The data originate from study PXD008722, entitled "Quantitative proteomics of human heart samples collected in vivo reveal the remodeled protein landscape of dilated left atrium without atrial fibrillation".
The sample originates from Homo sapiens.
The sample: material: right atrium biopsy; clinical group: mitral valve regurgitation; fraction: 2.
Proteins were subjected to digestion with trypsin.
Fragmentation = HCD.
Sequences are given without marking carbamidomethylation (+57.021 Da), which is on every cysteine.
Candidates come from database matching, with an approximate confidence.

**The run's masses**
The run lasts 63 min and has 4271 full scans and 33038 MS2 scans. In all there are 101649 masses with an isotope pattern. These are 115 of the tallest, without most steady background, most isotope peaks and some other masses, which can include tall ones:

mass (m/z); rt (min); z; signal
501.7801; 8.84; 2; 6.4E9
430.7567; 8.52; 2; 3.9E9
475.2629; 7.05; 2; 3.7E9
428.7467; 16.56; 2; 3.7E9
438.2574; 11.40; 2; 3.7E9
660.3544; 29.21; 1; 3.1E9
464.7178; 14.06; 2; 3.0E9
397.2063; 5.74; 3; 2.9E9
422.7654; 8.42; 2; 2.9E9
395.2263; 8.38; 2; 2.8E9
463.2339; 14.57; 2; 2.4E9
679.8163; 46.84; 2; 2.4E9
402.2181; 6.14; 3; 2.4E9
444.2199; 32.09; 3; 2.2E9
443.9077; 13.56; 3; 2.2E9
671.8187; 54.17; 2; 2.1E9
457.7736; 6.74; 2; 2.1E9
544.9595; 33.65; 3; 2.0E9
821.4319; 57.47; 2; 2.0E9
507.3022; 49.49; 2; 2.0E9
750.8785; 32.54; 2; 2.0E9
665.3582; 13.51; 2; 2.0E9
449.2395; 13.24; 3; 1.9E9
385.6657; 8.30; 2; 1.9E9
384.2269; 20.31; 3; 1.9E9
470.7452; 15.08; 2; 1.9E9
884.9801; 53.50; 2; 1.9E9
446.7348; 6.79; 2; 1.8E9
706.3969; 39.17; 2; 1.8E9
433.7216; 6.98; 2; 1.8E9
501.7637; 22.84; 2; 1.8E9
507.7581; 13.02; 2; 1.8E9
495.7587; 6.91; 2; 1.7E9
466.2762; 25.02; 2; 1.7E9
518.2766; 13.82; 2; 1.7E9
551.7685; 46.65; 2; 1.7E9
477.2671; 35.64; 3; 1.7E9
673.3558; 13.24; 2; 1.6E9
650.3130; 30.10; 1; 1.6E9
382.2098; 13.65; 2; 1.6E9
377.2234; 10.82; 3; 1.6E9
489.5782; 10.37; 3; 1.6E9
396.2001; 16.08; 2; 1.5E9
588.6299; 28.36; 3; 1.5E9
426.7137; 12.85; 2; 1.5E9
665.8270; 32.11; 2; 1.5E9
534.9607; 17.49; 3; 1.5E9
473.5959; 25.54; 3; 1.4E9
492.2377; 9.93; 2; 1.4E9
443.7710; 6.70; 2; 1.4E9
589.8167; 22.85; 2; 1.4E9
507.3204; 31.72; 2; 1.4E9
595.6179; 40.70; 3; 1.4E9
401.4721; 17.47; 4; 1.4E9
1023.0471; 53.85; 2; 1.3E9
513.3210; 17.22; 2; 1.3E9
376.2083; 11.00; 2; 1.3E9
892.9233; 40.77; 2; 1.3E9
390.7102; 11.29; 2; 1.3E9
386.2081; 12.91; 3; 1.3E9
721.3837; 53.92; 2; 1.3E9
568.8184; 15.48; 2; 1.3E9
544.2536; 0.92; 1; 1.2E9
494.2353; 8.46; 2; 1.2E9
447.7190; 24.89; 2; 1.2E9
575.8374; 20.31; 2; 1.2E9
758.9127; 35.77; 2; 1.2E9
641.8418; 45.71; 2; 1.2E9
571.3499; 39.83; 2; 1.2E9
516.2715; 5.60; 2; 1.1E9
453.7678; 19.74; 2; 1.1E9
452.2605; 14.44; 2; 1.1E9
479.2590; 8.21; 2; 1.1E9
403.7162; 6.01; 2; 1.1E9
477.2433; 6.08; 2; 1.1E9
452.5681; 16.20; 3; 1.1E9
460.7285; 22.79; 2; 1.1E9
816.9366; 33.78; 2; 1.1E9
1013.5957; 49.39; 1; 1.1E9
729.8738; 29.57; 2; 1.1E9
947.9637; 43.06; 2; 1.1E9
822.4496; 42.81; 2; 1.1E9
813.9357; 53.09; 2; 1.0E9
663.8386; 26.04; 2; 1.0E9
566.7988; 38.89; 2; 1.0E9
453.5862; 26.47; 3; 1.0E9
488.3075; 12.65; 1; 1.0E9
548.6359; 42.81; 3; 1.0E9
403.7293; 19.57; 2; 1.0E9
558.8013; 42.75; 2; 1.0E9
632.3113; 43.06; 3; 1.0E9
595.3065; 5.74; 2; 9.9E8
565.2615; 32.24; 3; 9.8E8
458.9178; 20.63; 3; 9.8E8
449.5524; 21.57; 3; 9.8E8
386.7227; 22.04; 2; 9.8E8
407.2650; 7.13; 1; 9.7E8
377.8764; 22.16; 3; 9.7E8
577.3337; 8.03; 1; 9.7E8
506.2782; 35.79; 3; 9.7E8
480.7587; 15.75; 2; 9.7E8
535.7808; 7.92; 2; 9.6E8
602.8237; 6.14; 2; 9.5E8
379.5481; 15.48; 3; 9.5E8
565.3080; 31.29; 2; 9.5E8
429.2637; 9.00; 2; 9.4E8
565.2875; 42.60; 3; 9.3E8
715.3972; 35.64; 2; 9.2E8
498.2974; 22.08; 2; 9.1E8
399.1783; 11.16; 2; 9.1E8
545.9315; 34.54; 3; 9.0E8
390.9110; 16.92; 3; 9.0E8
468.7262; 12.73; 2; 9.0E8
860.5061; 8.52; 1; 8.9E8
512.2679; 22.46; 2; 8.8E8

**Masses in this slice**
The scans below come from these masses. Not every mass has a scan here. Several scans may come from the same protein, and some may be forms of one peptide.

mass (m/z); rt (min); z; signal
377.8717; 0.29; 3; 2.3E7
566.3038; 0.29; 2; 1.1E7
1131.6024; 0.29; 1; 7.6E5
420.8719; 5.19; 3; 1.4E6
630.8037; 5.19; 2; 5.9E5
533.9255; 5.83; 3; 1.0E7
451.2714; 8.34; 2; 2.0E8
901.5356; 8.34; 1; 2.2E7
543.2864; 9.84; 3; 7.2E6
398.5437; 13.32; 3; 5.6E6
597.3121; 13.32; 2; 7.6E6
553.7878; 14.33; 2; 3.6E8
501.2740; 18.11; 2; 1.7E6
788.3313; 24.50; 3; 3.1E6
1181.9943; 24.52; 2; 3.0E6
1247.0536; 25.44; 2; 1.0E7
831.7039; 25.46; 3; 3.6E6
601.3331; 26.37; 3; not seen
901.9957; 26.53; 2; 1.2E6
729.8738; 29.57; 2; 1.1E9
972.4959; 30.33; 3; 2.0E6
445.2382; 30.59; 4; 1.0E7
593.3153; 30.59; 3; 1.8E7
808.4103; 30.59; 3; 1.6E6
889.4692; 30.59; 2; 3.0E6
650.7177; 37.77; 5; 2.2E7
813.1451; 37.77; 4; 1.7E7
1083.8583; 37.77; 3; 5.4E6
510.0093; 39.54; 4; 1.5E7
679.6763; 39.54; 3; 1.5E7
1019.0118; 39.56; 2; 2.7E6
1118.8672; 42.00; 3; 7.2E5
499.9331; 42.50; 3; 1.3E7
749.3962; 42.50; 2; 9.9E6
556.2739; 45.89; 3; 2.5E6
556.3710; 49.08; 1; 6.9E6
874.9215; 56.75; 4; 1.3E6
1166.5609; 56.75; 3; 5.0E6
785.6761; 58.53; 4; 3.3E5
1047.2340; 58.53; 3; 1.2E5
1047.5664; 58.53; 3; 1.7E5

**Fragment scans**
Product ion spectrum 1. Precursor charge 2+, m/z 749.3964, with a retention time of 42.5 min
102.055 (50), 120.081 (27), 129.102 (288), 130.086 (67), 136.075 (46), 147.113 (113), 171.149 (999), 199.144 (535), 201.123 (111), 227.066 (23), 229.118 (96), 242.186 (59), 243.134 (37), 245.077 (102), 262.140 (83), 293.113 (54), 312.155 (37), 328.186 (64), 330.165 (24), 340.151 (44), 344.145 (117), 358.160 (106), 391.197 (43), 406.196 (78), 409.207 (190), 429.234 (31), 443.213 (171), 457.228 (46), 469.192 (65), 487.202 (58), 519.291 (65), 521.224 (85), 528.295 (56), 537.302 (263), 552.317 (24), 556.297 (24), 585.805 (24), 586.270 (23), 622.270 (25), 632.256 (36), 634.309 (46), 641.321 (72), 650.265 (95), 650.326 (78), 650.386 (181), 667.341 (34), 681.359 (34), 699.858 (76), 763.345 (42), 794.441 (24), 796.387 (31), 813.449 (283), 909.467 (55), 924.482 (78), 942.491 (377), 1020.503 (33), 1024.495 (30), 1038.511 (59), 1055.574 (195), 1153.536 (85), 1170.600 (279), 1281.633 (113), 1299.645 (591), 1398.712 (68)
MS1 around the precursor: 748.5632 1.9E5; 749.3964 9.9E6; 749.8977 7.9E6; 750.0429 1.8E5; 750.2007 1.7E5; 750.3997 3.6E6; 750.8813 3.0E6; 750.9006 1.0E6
Best candidate: VVEDIEYLKFDK, probability 0.99
Labelled peaks:
147.11,y1
262.14,y2
409.21,y3
537.30,y4
650.39,y5
813.45,y6
942.49,y7
1055.57,y8
528.30,y8++
1170.60,y9
585.81,y9++
1299.65,y10
650.33,y10++
1398.71,y11
699.86,y11++
199.14,b2
328.19,b3
443.21,b4
556.30,b5
129.10,y1-H2O
130.09,y1-NH3
391.20,y3-H2O
519.29,y4-H2O
924.48,y7-H2O
1281.63,y10-H2O
641.32,y10-H2O++
171.15,a2
201.12,int. VE-CO
227.07,int. ED-H2O
229.12,int. VE
242.19,int. LK
243.13,int. IE
245.08,int. ED
293.11,int. EY
340.15,int. EDI-H2O
344.15,int. VED
358.16,int. EDI
406.20,int. IEY
457.23,int. VEDI
487.20,int. EDIE
521.22,int. DIEY
552.32,int. YLKF
102.06,immonium E
120.08,immonium F
136.08,immonium Y

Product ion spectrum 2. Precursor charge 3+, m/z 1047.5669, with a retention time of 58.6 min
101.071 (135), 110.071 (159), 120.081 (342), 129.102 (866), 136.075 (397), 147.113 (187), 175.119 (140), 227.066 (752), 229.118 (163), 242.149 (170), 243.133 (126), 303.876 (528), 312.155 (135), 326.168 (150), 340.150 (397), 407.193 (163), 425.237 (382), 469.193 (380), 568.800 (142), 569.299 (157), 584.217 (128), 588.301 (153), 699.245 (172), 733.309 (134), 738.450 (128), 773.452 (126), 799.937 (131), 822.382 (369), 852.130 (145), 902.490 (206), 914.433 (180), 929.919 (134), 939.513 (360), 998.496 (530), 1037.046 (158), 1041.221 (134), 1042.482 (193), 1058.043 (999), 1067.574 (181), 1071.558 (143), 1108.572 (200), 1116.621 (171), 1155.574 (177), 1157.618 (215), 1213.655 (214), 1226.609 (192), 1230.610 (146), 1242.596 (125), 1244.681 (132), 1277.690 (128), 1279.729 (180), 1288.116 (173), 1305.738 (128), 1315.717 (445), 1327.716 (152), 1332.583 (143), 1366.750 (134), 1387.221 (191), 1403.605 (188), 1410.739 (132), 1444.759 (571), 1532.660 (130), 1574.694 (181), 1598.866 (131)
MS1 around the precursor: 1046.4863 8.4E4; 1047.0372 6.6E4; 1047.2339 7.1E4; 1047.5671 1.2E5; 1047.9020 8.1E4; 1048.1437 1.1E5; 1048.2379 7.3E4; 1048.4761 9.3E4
Best candidate: APAKTEDLIQSVLTEVEAQTIEELKQQK isolated at M+1, probability 0.90
Labelled peaks:
147.11,y1
773.45,y6
902.49,y7
1116.62,y9
1244.68,y10
1315.72,y11
1444.76,y12
1037.05,y18++
1157.62,y20++
939.51,b9
1067.57,b10
1366.75,b13
129.10,y1-H2O
568.80,b11-H2O++
569.30,b11-NH3++
1041.22,prec-H2O+++
101.07,immonium Q

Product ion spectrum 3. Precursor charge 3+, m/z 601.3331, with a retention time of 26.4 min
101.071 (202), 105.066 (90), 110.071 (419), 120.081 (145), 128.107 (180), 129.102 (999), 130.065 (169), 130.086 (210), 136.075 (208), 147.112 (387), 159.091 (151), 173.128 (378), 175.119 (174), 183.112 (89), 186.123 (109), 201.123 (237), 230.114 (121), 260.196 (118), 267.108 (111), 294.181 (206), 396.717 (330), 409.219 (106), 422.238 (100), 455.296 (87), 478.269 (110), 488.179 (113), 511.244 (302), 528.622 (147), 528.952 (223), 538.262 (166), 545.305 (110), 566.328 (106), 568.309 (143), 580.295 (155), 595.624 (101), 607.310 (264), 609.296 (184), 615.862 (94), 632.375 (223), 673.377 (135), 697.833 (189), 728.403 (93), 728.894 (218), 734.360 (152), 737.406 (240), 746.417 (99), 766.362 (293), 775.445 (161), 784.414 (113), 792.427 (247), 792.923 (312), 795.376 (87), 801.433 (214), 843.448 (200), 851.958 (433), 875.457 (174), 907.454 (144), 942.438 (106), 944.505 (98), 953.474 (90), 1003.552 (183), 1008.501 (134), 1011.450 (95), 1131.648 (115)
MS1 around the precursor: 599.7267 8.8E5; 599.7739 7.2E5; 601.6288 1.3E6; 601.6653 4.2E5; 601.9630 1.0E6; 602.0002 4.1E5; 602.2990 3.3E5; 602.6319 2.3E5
Best candidate: VTQQDVKKENPLQFK, probability 0.99
Labelled peaks:
147.11,y1
294.18,y2
422.24,y3
632.38,y5
746.42,y6
875.46,y7
1003.55,y8
1131.65,y9
566.33,y9++
615.86,y10++
673.38,y11++
737.41,y12++
801.43,y13++
851.96,y14++
568.31,y14+++
201.12,b2
129.10,y1-H2O
130.09,y1-NH3
728.40,y12-H2O++
728.89,y12-NH3++
792.43,y13-H2O++
792.92,y13-NH3++
843.45,y14-NH3++
183.11,b2-H2O
173.13,a2
230.11,int. TQ
101.07,immonium Q
120.08,immonium F

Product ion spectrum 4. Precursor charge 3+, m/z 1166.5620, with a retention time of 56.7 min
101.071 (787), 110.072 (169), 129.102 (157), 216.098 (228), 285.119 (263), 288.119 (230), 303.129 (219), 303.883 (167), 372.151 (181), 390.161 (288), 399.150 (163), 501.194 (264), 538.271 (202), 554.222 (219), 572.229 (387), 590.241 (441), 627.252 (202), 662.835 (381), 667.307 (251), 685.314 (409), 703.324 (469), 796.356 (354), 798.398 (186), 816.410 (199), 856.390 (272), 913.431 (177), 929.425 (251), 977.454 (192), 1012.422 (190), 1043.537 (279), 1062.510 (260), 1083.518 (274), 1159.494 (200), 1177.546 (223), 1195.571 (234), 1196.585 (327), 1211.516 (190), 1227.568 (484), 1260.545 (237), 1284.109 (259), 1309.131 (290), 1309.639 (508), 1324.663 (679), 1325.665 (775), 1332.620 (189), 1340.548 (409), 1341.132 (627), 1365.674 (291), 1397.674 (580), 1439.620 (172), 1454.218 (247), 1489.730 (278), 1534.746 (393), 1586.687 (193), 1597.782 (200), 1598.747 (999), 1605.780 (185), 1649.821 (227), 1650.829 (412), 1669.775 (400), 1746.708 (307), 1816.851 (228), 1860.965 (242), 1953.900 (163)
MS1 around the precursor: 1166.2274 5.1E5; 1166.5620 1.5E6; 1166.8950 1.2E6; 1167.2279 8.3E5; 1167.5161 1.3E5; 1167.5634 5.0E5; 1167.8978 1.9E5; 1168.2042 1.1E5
Best candidate: SSQSEALLNITNN[Deamidated]GIHFAPLQTFTDEEMM[Oxidation]IK isolated at M+1, probability 0.75 or SSQSEALLNITN[Deamidated]NGIHFAPLQTFTDEEMM[Oxidation]IK isolated at M+1, probability 0.10
Labelled peaks (top candidate):
538.27,y4
667.31,y5
796.36,y6
1012.42,y8
1159.49,y9
1260.55,y10
1598.75,y13
1669.78,y14
1816.85,y15
1953.90,y16
977.45,y16++
1062.51,y18++
1227.57,y21++
1284.11,y22++
1341.13,y23++
1397.67,y24++
1454.22,y25++
1489.73,y26++
1597.78,y28++
303.13,b3
390.16,b4
590.24,b6
703.32,b7
816.41,b8
1043.54,b10
129.10,y1-H2O
1534.75,y13-CH4SO
1605.78,y14-CH4SO
1195.57,y21-CH4SO++
1309.13,y23-CH4SO++
1332.62,y23-NH3++
1365.67,y24-CH4SO++
285.12,b3-H2O
372.15,b4-H2O
501.19,b5-H2O
572.23,b6-H2O
685.31,b7-H2O
798.40,b8-H2O
913.43,b9-NH3
216.10,int. SQ
288.12,int. SEA
101.07,immonium Q
110.07,immonium H
1309.64,y23-CH4SO++ iso1

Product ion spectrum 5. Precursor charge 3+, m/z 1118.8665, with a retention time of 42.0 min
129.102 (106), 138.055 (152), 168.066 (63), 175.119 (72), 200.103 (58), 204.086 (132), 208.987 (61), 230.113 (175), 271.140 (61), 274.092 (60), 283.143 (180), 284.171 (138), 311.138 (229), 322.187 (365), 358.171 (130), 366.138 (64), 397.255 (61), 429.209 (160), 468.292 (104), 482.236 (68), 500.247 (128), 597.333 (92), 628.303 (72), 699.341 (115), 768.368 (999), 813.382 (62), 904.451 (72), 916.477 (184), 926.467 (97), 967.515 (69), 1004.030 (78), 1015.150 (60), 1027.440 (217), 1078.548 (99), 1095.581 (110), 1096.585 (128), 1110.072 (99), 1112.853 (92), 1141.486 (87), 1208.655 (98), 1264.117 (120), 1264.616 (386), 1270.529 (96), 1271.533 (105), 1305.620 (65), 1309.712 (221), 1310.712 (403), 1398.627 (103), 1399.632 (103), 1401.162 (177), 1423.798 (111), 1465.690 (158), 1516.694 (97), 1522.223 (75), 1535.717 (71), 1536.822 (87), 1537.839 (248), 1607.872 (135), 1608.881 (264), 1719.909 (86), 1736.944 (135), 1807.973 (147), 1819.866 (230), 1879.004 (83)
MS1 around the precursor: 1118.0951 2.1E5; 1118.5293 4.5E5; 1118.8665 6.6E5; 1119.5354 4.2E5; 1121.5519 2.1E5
Best candidate: FYIEGSEPGKQGTVYAQVKENPGSGEYDFR isolated at M+2, probability 0.55 or FYIEGSEPGKQ[Deamidated]GTVYAQVKENPGSGEYDFR isolated at M+1, probability 0.30 or anything else, probability 0.15
Deamidation and a 13C precursor both add about 1 Da.
Labelled peaks (top candidate):
175.12,y1
322.19,y2
1027.44,y9
1141.49,y10
1270.53,y11
1398.63,y12
813.38,y14++
1264.12,y23++
311.14,b2
283.14,a2
1264.62,y23++ iso1
1271.53,y11 iso1
1399.63,y12 iso1

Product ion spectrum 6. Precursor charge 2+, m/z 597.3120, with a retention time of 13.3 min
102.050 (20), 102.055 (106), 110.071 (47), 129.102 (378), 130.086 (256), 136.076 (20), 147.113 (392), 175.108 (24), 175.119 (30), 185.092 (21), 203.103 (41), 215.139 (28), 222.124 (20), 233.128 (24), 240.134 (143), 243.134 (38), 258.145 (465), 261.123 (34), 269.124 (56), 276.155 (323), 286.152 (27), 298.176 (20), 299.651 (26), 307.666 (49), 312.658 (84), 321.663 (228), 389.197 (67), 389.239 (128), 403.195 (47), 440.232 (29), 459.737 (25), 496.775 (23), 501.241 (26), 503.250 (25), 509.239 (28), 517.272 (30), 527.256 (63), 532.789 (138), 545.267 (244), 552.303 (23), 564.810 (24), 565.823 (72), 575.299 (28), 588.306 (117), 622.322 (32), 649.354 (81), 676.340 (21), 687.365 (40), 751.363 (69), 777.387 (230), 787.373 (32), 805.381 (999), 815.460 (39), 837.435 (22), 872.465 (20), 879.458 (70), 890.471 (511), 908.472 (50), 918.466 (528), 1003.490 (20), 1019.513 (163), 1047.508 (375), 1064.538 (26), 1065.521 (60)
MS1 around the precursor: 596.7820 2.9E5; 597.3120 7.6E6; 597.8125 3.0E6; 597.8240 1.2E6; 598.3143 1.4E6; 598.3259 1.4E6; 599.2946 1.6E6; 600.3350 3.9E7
Best candidate: ERASTPYIEK, probability 0.99
Labelled peaks:
147.11,y1
276.16,y2
389.24,y3
552.30,y4
649.35,y5
837.44,y7
908.47,y8
532.79,y9++
286.15,b2
545.27,b5
321.66,b6++
805.38,b7
403.20,b7++
918.47,b8
459.74,b8++
1047.51,b9
129.10,y1-H2O
130.09,y1-NH3
258.15,y2-H2O
269.12,b2-NH3
527.26,b5-H2O
312.66,b6-H2O++
787.37,b7-H2O
102.06,a1
517.27,a5
777.39,a7
890.47,a8
1019.51,a9
588.31,prec-H2O++
215.14,int. IE-CO
233.13,int. PY-CO
243.13,int. IE
261.12,int. PY
503.25,int. PYIE
136.08,immonium Y

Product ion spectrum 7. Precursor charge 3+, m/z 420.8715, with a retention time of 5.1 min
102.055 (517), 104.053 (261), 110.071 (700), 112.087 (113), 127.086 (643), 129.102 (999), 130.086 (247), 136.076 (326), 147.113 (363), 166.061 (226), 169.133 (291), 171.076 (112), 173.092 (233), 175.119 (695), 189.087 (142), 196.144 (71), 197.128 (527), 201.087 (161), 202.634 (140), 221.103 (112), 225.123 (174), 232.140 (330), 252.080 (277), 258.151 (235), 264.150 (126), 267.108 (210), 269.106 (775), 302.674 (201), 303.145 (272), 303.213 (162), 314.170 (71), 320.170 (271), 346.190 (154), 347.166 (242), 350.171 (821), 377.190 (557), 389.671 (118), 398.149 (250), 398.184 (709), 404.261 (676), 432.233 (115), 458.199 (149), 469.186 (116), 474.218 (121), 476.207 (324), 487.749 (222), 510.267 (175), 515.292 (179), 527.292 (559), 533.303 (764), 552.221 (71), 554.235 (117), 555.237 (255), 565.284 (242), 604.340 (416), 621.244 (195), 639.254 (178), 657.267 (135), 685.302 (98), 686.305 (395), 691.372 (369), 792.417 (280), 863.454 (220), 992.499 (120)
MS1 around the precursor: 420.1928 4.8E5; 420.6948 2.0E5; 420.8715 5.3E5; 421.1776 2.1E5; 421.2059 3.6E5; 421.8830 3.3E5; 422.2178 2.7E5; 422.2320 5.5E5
Best candidate: MHEATSAETKR, probability 0.99
Labelled peaks:
175.12,y1
303.21,y2
404.26,y3
202.63,y3++
533.30,y4
604.34,y5
302.67,y5++
691.37,y6
346.19,y6++
792.42,y7
863.45,y8
432.23,y8++
992.50,y9
565.28,y10++
377.19,y10+++
269.11,b2
398.15,b3
469.19,b4
657.27,b6
515.29,y4-H2O
258.15,y4-H2O++
487.75,y9-H2O++
552.22,b5-H2O
639.25,b6-H2O
102.06,immonium E
104.05,immonium M
110.07,immonium H
112.09,immonium R-NH3

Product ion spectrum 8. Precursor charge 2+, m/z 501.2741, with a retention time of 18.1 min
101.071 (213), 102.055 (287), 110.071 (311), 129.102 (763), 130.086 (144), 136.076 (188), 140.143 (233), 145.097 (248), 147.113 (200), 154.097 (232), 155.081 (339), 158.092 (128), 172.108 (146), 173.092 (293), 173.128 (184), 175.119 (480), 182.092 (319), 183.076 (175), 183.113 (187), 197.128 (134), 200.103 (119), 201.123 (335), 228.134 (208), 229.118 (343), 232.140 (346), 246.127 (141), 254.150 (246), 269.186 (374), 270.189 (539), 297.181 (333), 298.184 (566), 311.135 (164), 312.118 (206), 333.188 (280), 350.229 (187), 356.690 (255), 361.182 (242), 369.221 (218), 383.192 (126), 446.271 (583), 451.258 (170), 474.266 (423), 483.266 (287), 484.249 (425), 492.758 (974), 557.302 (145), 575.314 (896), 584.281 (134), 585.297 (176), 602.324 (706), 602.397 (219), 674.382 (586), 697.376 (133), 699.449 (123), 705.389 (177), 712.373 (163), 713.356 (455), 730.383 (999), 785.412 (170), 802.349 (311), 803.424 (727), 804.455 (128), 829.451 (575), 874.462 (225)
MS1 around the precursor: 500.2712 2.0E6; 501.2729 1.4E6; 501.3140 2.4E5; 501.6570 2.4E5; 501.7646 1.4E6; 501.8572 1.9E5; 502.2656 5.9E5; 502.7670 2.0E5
Best candidate: ATVQQLEGR, probability 0.99
Labelled peaks:
175.12,y1
232.14,y2
361.18,y3
474.27,y4
602.32,y5
730.38,y6
829.45,y7
173.09,b2
158.09,y1-NH3
585.30,y5-NH3
712.37,y6-H2O
713.36,y6-NH3
356.69,y6-H2O++
155.08,b2-H2O
254.15,b3-H2O
383.19,b4-NH3
145.10,a2
492.76,prec-NH3++
101.07,immonium Q
102.06,immonium E

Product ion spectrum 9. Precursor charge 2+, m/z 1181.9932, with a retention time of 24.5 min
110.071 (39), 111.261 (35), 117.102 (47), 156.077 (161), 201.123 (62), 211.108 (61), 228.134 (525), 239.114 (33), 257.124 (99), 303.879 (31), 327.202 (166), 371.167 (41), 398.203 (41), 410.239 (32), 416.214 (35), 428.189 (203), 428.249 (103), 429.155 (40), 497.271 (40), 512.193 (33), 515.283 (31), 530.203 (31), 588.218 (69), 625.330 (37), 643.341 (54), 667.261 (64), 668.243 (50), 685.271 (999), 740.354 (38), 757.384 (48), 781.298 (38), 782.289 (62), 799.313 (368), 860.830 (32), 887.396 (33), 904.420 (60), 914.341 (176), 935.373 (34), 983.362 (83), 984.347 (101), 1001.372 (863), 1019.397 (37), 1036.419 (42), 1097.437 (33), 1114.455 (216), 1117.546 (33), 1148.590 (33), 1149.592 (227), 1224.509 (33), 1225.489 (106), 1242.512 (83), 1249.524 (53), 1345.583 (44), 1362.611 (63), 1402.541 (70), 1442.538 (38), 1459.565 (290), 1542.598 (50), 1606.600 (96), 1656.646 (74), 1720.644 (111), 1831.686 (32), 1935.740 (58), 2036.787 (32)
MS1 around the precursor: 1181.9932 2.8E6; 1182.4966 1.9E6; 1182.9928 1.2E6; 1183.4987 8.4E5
Best candidate: VQVTSQNM[Oxidation]GCQISDNPCGNTH, probability 0.99
Labelled peaks:
156.08,y1
257.12,y2
371.17,y3
428.19,y4
588.22,y5
685.27,y6
799.31,y7
914.34,y8
1001.37,y9
1114.46,y10
1242.51,y11
1402.54,y12
1459.57,y13
1606.60,y14
1720.64,y15
860.83,y15++
1935.74,y17
2036.79,y18
228.13,b2
327.20,b3
428.25,b4
515.28,b5
643.34,b6
757.38,b7
904.42,b8
1249.52,b11
1362.61,b12
239.11,y2-H2O
667.26,y6-H2O
668.24,y6-NH3
781.30,y7-H2O
782.29,y7-NH3
983.36,y9-H2O
984.35,y9-NH3
1097.44,y10-NH3
1224.51,y11-H2O
1225.49,y11-NH3
1442.54,y13-NH3
1542.60,y14-CH4SO
1656.65,y15-CH4SO
1831.69,y16-NH3
211.11,b2-NH3
410.24,b4-H2O
497.27,b5-H2O
625.33,b6-H2O
740.35,b7-NH3
887.40,b8-NH3
1345.58,b12-NH3
201.12,int. VT
416.21,int. QVTS
429.16,int. NPCG
530.20,int. PCGNT
110.07,immonium H

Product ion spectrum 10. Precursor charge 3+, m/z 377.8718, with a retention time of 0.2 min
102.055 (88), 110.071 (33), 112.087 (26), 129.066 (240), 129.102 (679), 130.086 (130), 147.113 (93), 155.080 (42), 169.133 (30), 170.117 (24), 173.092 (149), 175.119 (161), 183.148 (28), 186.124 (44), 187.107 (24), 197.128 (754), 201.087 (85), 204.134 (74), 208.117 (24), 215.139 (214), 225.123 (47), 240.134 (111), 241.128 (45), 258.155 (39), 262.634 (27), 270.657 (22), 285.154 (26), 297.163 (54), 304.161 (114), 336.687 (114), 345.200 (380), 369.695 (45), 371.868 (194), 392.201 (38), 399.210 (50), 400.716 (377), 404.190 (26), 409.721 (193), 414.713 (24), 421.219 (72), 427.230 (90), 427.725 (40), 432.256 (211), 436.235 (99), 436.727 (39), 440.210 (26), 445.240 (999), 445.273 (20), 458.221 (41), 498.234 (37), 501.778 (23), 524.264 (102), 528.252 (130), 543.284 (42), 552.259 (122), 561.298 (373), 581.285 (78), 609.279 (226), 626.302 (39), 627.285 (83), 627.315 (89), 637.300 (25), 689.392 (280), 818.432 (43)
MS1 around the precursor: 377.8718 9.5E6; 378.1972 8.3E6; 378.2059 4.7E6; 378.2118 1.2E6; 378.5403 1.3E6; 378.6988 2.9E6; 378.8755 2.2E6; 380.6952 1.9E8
Best candidate: EIAEKEKER, probability 0.99
Labelled peaks:
175.12,y1
304.16,y2
432.26,y3
561.30,y4
689.39,y5
345.20,y5++
818.43,y6
409.72,y6++
445.24,y7++
297.16,y7+++
501.78,y8++
208.12,y3-NH3++
543.28,y4-H2O
336.69,y5-NH3++
400.72,y6-H2O++
436.24,y7-H2O++
436.73,y7-NH3++
225.12,b2-H2O
102.06,a1
215.14,a2
371.87,prec-H2O+++
173.09,int. AE-CO
201.09,int. AE
458.22,int. AEKE
112.09,immonium R-NH3

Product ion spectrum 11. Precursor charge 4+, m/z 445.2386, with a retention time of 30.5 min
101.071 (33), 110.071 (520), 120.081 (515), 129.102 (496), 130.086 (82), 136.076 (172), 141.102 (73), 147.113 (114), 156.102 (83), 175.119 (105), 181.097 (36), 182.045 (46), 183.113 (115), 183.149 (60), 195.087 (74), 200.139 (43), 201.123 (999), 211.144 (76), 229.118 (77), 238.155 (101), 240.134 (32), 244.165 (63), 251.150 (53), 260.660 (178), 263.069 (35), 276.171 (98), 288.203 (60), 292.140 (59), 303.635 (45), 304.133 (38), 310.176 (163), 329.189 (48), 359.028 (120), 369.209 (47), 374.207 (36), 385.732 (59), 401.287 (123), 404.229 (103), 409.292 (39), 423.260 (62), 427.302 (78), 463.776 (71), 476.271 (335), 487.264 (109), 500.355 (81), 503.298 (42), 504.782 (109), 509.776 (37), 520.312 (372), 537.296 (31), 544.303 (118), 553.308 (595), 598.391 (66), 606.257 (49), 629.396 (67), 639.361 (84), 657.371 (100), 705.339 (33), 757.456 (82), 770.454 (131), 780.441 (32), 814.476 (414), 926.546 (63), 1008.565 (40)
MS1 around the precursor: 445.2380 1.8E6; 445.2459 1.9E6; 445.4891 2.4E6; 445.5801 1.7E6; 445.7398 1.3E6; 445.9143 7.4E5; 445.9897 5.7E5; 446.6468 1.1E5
Best candidate: FKQVSDM[Oxidation]GVIHPLYK, probability 0.99
Labelled peaks:
147.11,y1
310.18,y2
423.26,y3
520.31,y4
260.66,y4++
657.37,y5
329.19,y5++
770.45,y6
385.73,y6++
926.55,y8
463.78,y8++
537.30,y9++
276.17,b2
404.23,b3
503.30,b4
129.10,y1-H2O
130.09,y1-NH3
304.13,int. M[Oxidation]GV
374.21,int. PLY
101.07,immonium Q
110.07,immonium H
120.08,immonium F
136.08,immonium Y

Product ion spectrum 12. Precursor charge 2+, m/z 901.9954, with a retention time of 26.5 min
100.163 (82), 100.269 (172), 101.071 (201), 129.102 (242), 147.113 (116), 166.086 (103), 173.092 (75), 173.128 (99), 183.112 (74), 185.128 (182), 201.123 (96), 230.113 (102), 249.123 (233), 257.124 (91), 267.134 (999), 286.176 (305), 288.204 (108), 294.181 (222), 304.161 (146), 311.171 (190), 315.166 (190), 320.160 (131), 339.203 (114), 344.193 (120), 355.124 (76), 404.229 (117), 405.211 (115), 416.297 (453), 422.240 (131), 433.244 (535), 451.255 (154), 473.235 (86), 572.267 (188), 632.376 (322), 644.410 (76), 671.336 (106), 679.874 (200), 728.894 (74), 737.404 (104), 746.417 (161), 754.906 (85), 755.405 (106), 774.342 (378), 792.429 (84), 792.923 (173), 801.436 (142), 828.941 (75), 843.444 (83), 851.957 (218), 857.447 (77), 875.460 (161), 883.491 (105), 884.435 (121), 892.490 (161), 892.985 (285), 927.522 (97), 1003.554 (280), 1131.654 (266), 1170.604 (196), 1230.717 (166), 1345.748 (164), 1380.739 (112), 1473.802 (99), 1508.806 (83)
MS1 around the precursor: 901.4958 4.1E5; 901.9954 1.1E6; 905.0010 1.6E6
Best candidate: VTQQDVKKENPLQFK isolated at M+1, probability 0.99
Labelled peaks:
147.11,y1
294.18,y2
422.24,y3
632.38,y5
746.42,y6
875.46,y7
1003.55,y8
1131.65,y9
1230.72,y10
1345.75,y11
1473.80,y12
737.40,y12++
801.44,y13++
851.96,y14++
201.12,b2
572.27,b5
671.34,b6
927.52,b8
1170.60,b10
1380.74,b12
1508.81,b13
754.91,b13++
129.10,y1-H2O
404.23,y3-H2O
405.21,y3-NH3
857.45,y7-H2O
728.89,y12-NH3++
792.43,y13-H2O++
792.92,y13-NH3++
843.44,y14-NH3++
183.11,b2-H2O
311.17,b3-H2O
173.13,a2
892.49,prec-H2O++
892.99,prec-NH3++
230.11,int. TQ
257.12,int. QQ
339.20,int. PLQ
101.07,immonium Q
755.41,b13++ iso1

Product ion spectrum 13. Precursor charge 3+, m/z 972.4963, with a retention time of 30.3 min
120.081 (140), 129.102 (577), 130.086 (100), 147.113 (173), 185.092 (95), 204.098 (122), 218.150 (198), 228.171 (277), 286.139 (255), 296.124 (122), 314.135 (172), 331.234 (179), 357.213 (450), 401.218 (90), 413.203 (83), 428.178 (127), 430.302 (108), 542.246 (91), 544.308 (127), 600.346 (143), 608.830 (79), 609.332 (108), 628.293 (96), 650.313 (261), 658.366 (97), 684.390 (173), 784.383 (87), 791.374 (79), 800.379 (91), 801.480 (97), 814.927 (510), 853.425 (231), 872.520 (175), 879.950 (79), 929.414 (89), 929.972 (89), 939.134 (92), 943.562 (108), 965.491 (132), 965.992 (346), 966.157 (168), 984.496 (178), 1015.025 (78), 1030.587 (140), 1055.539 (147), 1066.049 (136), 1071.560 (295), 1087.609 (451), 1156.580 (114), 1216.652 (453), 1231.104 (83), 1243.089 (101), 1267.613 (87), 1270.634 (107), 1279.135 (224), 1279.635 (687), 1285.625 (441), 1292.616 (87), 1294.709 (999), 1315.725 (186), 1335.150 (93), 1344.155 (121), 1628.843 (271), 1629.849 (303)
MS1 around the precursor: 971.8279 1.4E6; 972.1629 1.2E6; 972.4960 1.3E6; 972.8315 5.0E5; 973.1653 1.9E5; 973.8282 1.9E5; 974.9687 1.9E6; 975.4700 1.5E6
Best candidate: VKEPSQDTVATEPSEVEGSAANKEVLAK isolated at M+2, probability 0.99
Labelled peaks:
147.11,y1
218.15,y2
331.23,y3
430.30,y4
801.48,y7
872.52,y8
943.56,y9
1030.59,y10
1087.61,y11
544.31,y11++
1216.65,y12
608.83,y12++
1315.73,y13
658.37,y13++
1628.84,y16
814.93,y16++
929.97,y18++
965.49,y19++
1015.03,y20++
1279.14,y25++
228.17,b2
357.21,b3
784.38,b7
984.50,b9
1055.54,b10
1156.58,b11
1285.63,b12
129.10,y1-H2O
130.09,y1-NH3
1335.15,y26-NH3++
1267.61,b12-H2O
791.37,b15-NH3++
966.16,prec-NH3+++
185.09,int. PS
286.14,int. VEG
296.12,int. EPS-H2O
314.14,int. EPS
413.20,int. PSEV
428.18,int. PSQD
542.25,int. PSEVE
628.29,int. PSQDTV
609.33,y12++ iso1
965.99,y19++ iso1
1279.64,y25++ iso1
1629.85,y16 iso1

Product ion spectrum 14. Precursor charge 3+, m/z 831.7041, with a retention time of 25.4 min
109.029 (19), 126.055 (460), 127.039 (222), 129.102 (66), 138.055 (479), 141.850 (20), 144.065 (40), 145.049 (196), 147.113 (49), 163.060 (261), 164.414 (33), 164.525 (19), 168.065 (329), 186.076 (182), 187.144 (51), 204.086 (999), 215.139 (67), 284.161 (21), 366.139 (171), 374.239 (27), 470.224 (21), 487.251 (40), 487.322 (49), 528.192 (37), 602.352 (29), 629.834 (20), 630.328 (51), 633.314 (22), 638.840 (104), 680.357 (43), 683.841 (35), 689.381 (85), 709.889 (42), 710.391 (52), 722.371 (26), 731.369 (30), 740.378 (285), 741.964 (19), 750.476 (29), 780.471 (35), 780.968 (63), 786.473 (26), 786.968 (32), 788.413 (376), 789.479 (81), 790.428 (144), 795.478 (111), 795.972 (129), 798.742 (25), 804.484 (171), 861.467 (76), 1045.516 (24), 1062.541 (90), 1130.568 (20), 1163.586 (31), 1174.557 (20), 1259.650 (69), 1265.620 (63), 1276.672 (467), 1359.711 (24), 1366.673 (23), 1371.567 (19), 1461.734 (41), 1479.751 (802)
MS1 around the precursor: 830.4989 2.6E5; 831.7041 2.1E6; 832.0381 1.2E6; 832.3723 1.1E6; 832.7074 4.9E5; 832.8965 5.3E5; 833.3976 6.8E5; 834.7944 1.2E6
Best candidate: ITSN[Glycan:HexNAc2Hex5]ATSDLNIK, probability 0.90
Labelled peaks:
147.11,y1
374.24,y3
487.32,y4
602.35,y5
689.38,y6
790.43,y7
861.47,y8
1062.54,y10
1163.59,y11
215.14,b2
487.25,b5
1130.57,b11
129.10,y1-H2O
1045.52,y10-NH3
284.16,b3-H2O
470.22,b5-NH3
187.14,a2
138.06,HexNAc fragment
144.07,HexNAc fragment
168.07,HexNAc-2H2O
186.08,HexNAc-H2O
204.09,HexNAc
366.14,HexHexNAc
528.19,Hex2HexNAc
638.84,Y0++
740.38,Y1++
1276.67,Y0
1479.75,Y1

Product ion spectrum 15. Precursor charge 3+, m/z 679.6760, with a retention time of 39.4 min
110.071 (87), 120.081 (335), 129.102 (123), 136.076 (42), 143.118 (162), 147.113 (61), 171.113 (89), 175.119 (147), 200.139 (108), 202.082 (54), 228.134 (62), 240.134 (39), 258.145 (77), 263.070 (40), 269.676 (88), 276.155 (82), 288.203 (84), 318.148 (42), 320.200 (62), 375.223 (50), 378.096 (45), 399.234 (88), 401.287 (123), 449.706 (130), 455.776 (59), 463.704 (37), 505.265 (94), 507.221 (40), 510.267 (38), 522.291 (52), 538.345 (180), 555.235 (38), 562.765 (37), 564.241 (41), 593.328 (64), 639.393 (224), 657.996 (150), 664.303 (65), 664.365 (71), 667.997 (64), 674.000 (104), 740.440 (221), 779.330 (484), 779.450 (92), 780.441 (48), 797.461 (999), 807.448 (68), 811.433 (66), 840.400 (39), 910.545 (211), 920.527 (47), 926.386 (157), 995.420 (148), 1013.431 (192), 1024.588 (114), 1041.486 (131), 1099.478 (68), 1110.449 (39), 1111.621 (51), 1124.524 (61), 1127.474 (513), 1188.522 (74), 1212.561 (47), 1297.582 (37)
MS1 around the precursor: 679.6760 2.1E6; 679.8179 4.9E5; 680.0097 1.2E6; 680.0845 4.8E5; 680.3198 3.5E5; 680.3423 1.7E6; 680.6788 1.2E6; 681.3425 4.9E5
Best candidate: AGSRYEDFSNLGTTHLLR, probability 0.99
Labelled peaks:
175.12,y1
288.20,y2
401.29,y3
538.35,y4
269.68,y4++
639.39,y5
320.20,y5++
740.44,y6
797.46,y7
399.23,y7++
910.55,y8
455.78,y8++
1024.59,y9
1111.62,y10
664.30,b6
779.33,b7
463.70,b8++
1013.43,b9
507.22,b9++
1127.47,b10
564.24,b10++
1297.58,b12
779.45,y7-H2O
780.44,y7-NH3
995.42,b9-H2O
1110.45,b10-NH3
555.24,b10-H2O++
1099.48,a10
674.00,prec-NH3+++
143.12,int. LG-CO
171.11,int. LG
200.14,int. NL-CO
202.08,int. SN
228.13,int. NL
110.07,immonium H
120.08,immonium F
136.08,immonium Y

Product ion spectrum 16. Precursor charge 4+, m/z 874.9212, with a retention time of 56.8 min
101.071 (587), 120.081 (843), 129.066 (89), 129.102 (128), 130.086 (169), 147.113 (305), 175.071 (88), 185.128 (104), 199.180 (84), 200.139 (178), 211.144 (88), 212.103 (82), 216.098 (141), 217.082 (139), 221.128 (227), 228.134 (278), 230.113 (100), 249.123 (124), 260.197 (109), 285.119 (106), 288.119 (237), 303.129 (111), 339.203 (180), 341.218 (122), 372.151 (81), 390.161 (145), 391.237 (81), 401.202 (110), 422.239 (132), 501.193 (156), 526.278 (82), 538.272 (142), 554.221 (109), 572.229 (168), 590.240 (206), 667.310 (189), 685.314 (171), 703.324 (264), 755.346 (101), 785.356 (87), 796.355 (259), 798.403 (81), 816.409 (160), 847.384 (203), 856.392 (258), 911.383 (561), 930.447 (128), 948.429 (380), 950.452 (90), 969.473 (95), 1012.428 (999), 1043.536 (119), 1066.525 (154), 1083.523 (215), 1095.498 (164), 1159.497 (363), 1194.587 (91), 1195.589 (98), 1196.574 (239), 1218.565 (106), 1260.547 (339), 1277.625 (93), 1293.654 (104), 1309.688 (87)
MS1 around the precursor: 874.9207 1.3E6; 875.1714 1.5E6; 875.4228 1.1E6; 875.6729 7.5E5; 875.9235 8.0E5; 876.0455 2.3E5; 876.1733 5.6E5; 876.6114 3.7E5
Best candidate: SSQSEALLNITNN[Deamidated]GIHFAPLQTFTDEEM[Oxidation]MIK, probability 0.70 or SSQSEALLNITN[Deamidated]NGIHFAPLQTFTDEEM[Oxidation]MIK, probability 0.15 or anything else, probability 0.15
Labelled peaks (top candidate):
147.11,y1
260.20,y2
391.24,y3
538.27,y4
667.31,y5
796.36,y6
911.38,y7
1012.43,y8
1159.50,y9
1260.55,y10
175.07,b2
303.13,b3
390.16,b4
590.24,b6
703.32,b7
816.41,b8
930.45,b9
1043.54,b10
1293.65,b24++
129.10,y1-H2O
130.09,y1-NH3
847.38,y7-CH4SO
948.43,y8-CH4SO
1095.50,y9-CH4SO
1218.57,y21-H2O++
285.12,b3-H2O
372.15,b4-H2O
501.19,b5-H2O
572.23,b6-H2O
685.31,b7-H2O
798.40,b8-H2O
185.13,int. AL
200.14,int. LN-CO
211.14,int. PL
212.10,int. QT-H2O
216.10,int. SQ
217.08,int. SE
221.13,int. TF-CO
228.13,int. LN
230.11,int. QT
249.12,int. TF
288.12,int. SEA
339.20,int. PLQ
341.22,int. LLN
401.20,int. SEAL
101.07,immonium Q
120.08,immonium F

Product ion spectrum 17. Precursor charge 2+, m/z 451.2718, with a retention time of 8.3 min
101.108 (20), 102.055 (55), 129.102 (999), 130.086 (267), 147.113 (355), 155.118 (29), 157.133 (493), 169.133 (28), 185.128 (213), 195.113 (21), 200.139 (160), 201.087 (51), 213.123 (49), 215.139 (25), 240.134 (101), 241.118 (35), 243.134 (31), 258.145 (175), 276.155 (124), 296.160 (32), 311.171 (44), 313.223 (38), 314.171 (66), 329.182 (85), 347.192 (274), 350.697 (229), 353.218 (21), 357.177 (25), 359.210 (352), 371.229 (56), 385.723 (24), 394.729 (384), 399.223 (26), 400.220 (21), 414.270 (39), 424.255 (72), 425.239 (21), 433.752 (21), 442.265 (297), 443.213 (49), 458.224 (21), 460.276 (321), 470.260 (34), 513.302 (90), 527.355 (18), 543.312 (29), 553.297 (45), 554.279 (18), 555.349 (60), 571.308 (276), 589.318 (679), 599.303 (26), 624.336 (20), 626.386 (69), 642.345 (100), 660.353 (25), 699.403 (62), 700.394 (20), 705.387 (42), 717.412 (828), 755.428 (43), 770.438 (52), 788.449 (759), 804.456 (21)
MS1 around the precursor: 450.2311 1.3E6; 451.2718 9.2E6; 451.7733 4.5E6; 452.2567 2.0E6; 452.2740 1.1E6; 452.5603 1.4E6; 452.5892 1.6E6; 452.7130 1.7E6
Best candidate: LAKEIAEK, probability 0.99
Labelled peaks:
147.11,y1
276.16,y2
347.19,y3
460.28,y4
589.32,y5
717.41,y6
359.21,y6++
788.45,y7
394.73,y7++
185.13,b2
313.22,b3
442.27,b4
555.35,b5
626.39,b6
755.43,b7
129.10,y1-H2O
130.09,y1-NH3
258.15,y2-H2O
329.18,y3-H2O
571.31,y5-H2O
699.40,y6-H2O
350.70,y6-NH3++
770.44,y7-H2O
385.72,y7-H2O++
424.26,b4-H2O
425.24,b4-NH3
213.12,b4-NH3++
157.13,a2
414.27,a4
527.36,a5
200.14,int. AK
201.09,int. AE
215.14,int. EI-CO
243.13,int. EI
296.16,int. EIA-H2O
314.17,int. EIA
353.22,int. KEI-H2O
371.23,int. KEI
443.21,int. EIAE
101.11,immonium K
102.06,immonium E

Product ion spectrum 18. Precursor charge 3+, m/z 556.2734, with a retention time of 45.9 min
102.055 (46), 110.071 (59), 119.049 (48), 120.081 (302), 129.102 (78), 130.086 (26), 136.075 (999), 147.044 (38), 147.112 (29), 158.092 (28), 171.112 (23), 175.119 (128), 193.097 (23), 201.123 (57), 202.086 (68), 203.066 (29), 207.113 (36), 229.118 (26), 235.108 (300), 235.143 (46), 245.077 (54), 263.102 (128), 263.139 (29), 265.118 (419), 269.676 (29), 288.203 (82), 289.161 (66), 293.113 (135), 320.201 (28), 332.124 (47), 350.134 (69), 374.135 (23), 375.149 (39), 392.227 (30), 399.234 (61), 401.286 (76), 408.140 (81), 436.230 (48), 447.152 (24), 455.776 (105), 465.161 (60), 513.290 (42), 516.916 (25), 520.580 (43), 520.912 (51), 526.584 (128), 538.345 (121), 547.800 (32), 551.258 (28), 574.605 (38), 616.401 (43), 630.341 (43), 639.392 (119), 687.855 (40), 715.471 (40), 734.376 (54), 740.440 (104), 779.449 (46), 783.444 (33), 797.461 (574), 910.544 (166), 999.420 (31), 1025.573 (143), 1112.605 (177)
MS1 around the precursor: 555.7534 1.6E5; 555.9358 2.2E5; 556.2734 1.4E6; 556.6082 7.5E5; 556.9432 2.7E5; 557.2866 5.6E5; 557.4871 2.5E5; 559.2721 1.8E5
Relative to scan 15, this peptide measures about 370.21 Da lighter. The peaks in common include scan 15's y4++, y5, y5++, y6, y7, y7++, y8 and y8++.
Best candidate: YEDFSN[Deamidated]LGTTHLLR, probability 0.99
Labelled peaks:
175.12,y1
288.20,y2
401.29,y3
538.35,y4
269.68,y4++
639.39,y5
320.20,y5++
740.44,y6
797.46,y7
399.23,y7++
910.54,y8
455.78,y8++
1025.57,y9
513.29,y9++
1112.61,y10
630.34,y11++
687.86,y12++
293.11,b2
408.14,b3
158.09,y1-NH3
779.45,y7-H2O
547.80,y10-H2O++
265.12,a2
171.11,int. LG
201.12,int. N[Deamidated]L-CO
203.07,int. SN[Deamidated]
207.11,int. FS-CO
229.12,int. N[Deamidated]L
235.11,int. FS
245.08,int. ED
263.10,int. DF
332.12,int. DFS-H2O
350.13,int. DFS
465.16,int. DFSN[Deamidated]
102.06,immonium E
110.07,immonium H
120.08,immonium F
136.08,immonium Y

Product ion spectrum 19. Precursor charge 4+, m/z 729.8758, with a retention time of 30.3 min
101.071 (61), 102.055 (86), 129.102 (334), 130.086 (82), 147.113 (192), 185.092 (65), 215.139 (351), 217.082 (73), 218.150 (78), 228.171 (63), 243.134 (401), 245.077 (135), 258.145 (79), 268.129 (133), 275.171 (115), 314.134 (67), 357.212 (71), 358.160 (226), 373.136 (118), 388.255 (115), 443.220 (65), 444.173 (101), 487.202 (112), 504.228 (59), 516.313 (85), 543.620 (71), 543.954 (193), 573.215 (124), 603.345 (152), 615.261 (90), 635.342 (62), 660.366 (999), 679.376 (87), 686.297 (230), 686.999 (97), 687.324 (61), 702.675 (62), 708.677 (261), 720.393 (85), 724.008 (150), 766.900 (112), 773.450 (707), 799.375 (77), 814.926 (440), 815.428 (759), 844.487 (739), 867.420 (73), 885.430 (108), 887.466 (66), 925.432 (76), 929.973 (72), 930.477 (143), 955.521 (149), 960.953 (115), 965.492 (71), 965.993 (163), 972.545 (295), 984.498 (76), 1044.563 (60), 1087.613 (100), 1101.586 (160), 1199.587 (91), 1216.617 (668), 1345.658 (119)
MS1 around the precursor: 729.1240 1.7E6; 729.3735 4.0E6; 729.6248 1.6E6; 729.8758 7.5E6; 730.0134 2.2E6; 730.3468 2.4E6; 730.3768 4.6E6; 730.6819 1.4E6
Best candidate: VKEPSQDTVATEPSEVEGSAANKEVLAK isolated at M+3, probability 0.90
Labelled peaks:
147.11,y1
218.15,y2
1087.61,y11
814.93,y16++
543.62,y16+++
929.97,y18++
965.49,y19++
228.17,b2
357.21,b3
885.43,b8
443.22,b8++
984.50,b9
129.10,y1-H2O
130.09,y1-NH3
867.42,b8-H2O
101.07,immonium Q
102.06,immonium E
543.95,y16+++ iso1
815.43,y16++ iso1
930.48,y18++ iso1
965.99,y19++ iso1

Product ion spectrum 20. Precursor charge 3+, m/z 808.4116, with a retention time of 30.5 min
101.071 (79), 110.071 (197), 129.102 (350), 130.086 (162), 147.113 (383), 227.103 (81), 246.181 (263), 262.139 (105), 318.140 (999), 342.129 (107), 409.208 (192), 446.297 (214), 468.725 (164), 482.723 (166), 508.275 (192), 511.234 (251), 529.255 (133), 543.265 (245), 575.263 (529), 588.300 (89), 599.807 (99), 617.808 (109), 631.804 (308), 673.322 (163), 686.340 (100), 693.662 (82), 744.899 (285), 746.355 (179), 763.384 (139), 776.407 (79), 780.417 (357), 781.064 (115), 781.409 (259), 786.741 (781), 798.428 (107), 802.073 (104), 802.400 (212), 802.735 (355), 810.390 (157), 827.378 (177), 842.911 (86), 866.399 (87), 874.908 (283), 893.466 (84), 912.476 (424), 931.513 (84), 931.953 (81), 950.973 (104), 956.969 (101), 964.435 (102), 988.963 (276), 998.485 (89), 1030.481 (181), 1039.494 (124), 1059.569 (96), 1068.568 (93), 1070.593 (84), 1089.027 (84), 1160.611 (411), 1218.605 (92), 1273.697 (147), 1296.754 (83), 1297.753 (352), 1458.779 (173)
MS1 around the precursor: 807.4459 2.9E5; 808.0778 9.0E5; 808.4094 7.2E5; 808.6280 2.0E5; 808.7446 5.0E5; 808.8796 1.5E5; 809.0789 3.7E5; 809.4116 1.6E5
Best candidate: ANIMKLGDGLFLQCCREVAAR isolated at M+1, probability 0.30 or anything else, probability 0.70
Labelled peaks:
511.23,y8++
575.26,y9++
631.80,y10++
1160.61,b11
1273.70,b12
781.41,b14++
1089.03,b19++
802.07,prec-H2O+++
802.40,prec-NH3+++
101.07,immonium Q
802.74,prec-NH3+++ iso1

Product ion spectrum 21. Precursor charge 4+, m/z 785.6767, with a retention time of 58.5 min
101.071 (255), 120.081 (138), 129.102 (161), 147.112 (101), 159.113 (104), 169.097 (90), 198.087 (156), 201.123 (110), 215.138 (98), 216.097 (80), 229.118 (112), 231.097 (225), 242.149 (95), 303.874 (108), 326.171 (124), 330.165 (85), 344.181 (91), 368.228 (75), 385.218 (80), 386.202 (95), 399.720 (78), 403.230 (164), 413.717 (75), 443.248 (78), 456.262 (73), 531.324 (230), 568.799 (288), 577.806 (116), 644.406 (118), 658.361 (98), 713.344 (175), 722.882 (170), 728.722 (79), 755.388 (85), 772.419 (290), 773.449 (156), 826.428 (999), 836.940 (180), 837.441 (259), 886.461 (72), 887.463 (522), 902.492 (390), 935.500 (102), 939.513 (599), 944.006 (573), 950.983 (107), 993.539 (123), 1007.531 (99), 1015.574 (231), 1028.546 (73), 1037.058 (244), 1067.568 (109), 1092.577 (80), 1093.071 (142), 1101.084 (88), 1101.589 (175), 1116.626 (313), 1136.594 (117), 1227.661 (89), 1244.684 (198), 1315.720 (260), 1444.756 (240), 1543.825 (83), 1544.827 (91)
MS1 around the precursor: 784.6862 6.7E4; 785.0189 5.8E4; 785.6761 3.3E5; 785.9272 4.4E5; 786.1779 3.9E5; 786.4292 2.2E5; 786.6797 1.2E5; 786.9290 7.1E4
Best candidate: APAKTEDLIQSVLTEVEAQTIEELKQQK, probability 0.99
Labelled peaks:
147.11,y1
403.23,y3
531.32,y4
644.41,y5
773.45,y6
902.49,y7
1015.57,y8
1116.63,y9
1244.68,y10
1315.72,y11
658.36,y11++
1444.76,y12
722.88,y12++
1543.83,y13
772.42,y13++
836.94,y14++
887.46,y15++
944.01,y16++
993.54,y17++
1037.06,y18++
1101.08,y19++
169.10,b2
368.23,b4
713.34,b7
826.43,b8
413.72,b8++
939.51,b9
1067.57,b10
577.81,b11++
129.10,y1-H2O
385.22,y3-H2O
386.20,y3-NH3
1227.66,y10-NH3
935.50,y16-NH3++
1028.55,y18-NH3++
1092.58,y19-NH3++
1136.59,b11-H2O
568.80,b11-H2O++
198.09,int. QS-H2O
201.12,int. DL-CO
215.14,int. LT
216.10,int. QS
229.12,int. DL
231.10,int. TE
242.15,int. IQ
326.17,int. LTE-H2O
330.17,int. TEV
344.18,int. LTE
443.25,int. VLTE
101.07,immonium Q
837.44,y14++ iso1
1093.07,y19-NH3++ iso1
1101.59,y19++ iso1
1544.83,y13 iso1

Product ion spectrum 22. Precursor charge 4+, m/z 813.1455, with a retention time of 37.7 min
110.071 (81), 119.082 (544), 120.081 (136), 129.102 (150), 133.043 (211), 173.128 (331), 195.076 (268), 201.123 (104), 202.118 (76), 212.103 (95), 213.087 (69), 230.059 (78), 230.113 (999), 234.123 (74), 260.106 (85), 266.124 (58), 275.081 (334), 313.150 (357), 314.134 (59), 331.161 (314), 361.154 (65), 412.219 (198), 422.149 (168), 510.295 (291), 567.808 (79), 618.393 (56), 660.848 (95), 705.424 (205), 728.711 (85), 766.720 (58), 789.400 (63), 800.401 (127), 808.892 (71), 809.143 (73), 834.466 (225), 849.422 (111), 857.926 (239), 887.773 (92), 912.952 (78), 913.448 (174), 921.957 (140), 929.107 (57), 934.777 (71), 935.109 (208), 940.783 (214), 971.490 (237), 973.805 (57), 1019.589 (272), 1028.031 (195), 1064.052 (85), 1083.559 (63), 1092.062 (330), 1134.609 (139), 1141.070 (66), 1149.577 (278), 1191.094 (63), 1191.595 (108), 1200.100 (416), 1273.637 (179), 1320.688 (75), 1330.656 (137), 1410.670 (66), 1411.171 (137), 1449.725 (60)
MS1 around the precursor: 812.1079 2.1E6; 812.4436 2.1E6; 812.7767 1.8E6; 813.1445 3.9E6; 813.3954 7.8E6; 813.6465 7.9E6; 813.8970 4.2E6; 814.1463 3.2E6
Best candidate: TQTVCNFTDGALVQHQEWDGKESTITRK, probability 0.99
Labelled peaks:
618.39,y5
705.42,y6
834.47,y7
1019.59,y9
510.30,y9++
1134.61,y10
567.81,y10++
1320.69,y11
660.85,y11++
1449.73,y12
789.40,y13++
857.93,y14++
921.96,y15++
971.49,y16++
1028.03,y17++
1092.06,y19++
1149.58,y20++
766.72,y20+++
1200.10,y21++
800.40,y21+++
1273.64,y22++
849.42,y22+++
1330.66,y23++
1410.67,y24++
940.78,y24+++
973.81,y25+++
230.11,b2
331.16,b3
129.10,y1-H2O
912.95,y15-H2O++
913.45,y15-NH3++
1141.07,y20-NH3++
1191.09,y21-H2O++
1191.60,y21-NH3++
212.10,b2-H2O
213.09,b2-NH3
313.15,b3-H2O
314.13,b3-NH3
412.22,b4-H2O
202.12,a2
808.89,prec-NH3++++
173.13,int. TV-CO
201.12,int. TV
260.11,int. VC
266.12,int. QH
275.08,int. CN
361.15,int. TVC
422.15,int. CNF
110.07,immonium H
120.08,immonium F
133.04,immonium C(cam)
809.14,prec-NH3++++ iso1
1411.17,y24++ iso1

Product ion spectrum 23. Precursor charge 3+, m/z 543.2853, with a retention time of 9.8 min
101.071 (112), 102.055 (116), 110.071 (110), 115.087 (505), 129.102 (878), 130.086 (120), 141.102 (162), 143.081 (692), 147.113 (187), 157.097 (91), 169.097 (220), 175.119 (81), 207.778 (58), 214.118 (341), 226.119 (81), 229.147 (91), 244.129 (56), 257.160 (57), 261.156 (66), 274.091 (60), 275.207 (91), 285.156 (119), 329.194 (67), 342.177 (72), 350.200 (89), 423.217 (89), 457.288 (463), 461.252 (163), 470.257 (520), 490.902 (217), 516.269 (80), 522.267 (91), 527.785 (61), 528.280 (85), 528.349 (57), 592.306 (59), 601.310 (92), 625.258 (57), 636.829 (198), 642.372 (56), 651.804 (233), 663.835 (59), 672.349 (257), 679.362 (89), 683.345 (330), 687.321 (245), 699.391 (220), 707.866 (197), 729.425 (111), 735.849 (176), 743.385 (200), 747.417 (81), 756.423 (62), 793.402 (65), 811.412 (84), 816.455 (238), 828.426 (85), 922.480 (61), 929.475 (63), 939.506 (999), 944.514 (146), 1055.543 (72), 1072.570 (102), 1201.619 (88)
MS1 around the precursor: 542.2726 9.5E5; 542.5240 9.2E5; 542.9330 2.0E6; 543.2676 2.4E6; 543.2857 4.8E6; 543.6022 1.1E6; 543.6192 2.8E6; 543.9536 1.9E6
Best candidate: AAAAAAEQQSSNGPVKK, probability 0.99
Labelled peaks:
147.11,y1
275.21,y2
528.35,y5
729.43,y7
816.46,y8
944.51,y9
1072.57,y10
1201.62,y11
601.31,y11++
636.83,y12++
672.35,y13++
707.87,y14++
743.39,y15++
143.08,b2
214.12,b3
285.16,b4
129.10,y1-H2O
130.09,y1-NH3
1055.54,y10-NH3
527.79,y10-H2O++
528.28,y10-NH3++
592.31,y11-H2O++
663.84,y13-NH3++
115.09,a2
257.16,a4
101.07,immonium Q
102.06,immonium E

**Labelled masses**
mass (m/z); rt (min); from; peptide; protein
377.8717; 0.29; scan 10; EIAEKEKER; RDX
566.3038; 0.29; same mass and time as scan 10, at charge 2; EIAEKEKER; RDX
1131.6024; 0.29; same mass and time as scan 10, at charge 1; EIAEKEKER; RDX
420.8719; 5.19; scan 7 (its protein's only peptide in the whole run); MHEATSAETKR; USP28 (rests on one peptide)
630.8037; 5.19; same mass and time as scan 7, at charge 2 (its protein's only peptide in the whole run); MHEATSAETKR; USP28 (rests on one peptide)
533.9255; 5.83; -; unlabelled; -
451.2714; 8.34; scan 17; LAKEIAEK; NDUFA10
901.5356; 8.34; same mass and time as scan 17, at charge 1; LAKEIAEK; NDUFA10
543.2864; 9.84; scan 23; AAAAAAEQQSSNGPVKK; SGCB
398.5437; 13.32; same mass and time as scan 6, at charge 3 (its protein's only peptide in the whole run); ERASTPYIEK; TBRG4 (rests on one peptide)
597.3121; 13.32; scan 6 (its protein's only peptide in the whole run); ERASTPYIEK; TBRG4 (rests on one peptide)
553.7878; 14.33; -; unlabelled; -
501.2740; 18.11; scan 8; ATVQQLEGR; FABP5
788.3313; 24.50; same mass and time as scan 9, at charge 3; VQVTSQNM[Oxidation]GCQISDNPCGNTH; SGCB
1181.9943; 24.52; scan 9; VQVTSQNM[Oxidation]GCQISDNPCGNTH; SGCB
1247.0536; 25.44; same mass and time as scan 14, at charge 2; ITSN[Glycan:HexNAc2Hex5]ATSDLNIK; SGCB
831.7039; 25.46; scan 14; ITSN[Glycan:HexNAc2Hex5]ATSDLNIK; SGCB
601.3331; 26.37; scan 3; VTQQDVKKENPLQFK; RDX
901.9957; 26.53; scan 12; VTQQDVKKENPLQFK isolated at M+1; RDX
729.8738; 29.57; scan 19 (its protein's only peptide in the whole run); VKEPSQDTVATEPSEVEGSAANKEVLAK isolated at M+3; USP28 (rests on one peptide)
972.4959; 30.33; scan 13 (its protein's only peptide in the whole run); VKEPSQDTVATEPSEVEGSAANKEVLAK isolated at M+2; USP28 (rests on one peptide)
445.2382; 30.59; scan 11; FKQVSDM[Oxidation]GVIHPLYK; SGCB
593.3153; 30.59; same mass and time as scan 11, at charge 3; FKQVSDM[Oxidation]GVIHPLYK; SGCB
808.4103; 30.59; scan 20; ANIMKLGDGLFLQCCREVAAR isolated at M+1 (only a guess); IDH3G, if the peptide is right
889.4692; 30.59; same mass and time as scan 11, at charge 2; FKQVSDM[Oxidation]GVIHPLYK; SGCB
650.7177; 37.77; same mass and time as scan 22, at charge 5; TQTVCNFTDGALVQHQEWDGKESTITRK; FABP5 (or a close relative)
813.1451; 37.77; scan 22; TQTVCNFTDGALVQHQEWDGKESTITRK; FABP5 (or a close relative)
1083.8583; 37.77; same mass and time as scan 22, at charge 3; TQTVCNFTDGALVQHQEWDGKESTITRK; FABP5 (or a close relative)
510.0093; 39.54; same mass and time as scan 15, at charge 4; AGSRYEDFSNLGTTHLLR; UQCRC2
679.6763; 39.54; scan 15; AGSRYEDFSNLGTTHLLR; UQCRC2
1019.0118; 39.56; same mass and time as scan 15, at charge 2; AGSRYEDFSNLGTTHLLR; UQCRC2
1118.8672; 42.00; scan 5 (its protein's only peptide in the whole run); FYIEGSEPGKQGTVYAQVKENPGSGEYDFR isolated at M+2 (uncertain); TIMM21 (rests on one peptide)
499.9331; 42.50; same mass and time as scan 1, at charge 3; VVEDIEYLKFDK; NDUFA10
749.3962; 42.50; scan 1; VVEDIEYLKFDK; NDUFA10
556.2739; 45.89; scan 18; YEDFSN[Deamidated]LGTTHLLR; UQCRC2
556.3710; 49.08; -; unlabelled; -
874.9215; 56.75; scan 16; SSQSEALLNITNN[Deamidated]GIHFAPLQTFTDEEM[Oxidation]MIK (uncertain); ACADSB
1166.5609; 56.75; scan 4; SSQSEALLNITNN[Deamidated]GIHFAPLQTFTDEEMM[Oxidation]IK isolated at M+1 (uncertain); ACADSB
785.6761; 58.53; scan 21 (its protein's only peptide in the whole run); APAKTEDLIQSVLTEVEAQTIEELKQQK; PLCB1 (rests on one peptide)
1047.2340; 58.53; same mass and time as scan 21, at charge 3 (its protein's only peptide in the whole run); APAKTEDLIQSVLTEVEAQTIEELKQQK; PLCB1 (rests on one peptide)
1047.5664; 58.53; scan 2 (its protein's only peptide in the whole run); APAKTEDLIQSVLTEVEAQTIEELKQQK isolated at M+1; PLCB1 (rests on one peptide)

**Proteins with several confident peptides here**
- Scans 1 and 17: 2 peptides of NADH dehydrogenase [ubiquinone] 1 alpha subcomplex subunit 10, mitochondrial (NDUFA10, O95299). These scans cover residues 73-80 and 269-280 of its 355 residues.
- Scans 3, 10 and 12: 2 peptides of Radixin (RDX, P35241). These scans cover residues 65-79 and 331-339 of its 583 residues.
- Scans 7, 13 and 19: 2 peptides of Ubiquitin carboxyl-terminal hydrolase 28 (USP28, Q96RU2). These scans cover residues 63-90 and 126-136 of its 1077 residues.
- Scans 8 and 22: 2 peptides of Fatty acid-binding protein 5 (FABP5, Q01469). These scans cover residues 2-10 and 83-110 of its 135 residues. 1 of the peptides could also come from a close relative.
- Scans 9, 11, 14 and 23: 4 peptides of Beta-sarcoglycan (SGCB, Q16585). These scans cover residues 4-20, 110-124, 208-219 and 298-318 of its 318 residues.
- Scans 15 and 18: 2 peptides of Cytochrome b-c1 complex subunit 2, mitochondrial (UQCRC2, P22695). These scans cover residues 67-84 of its 453 residues.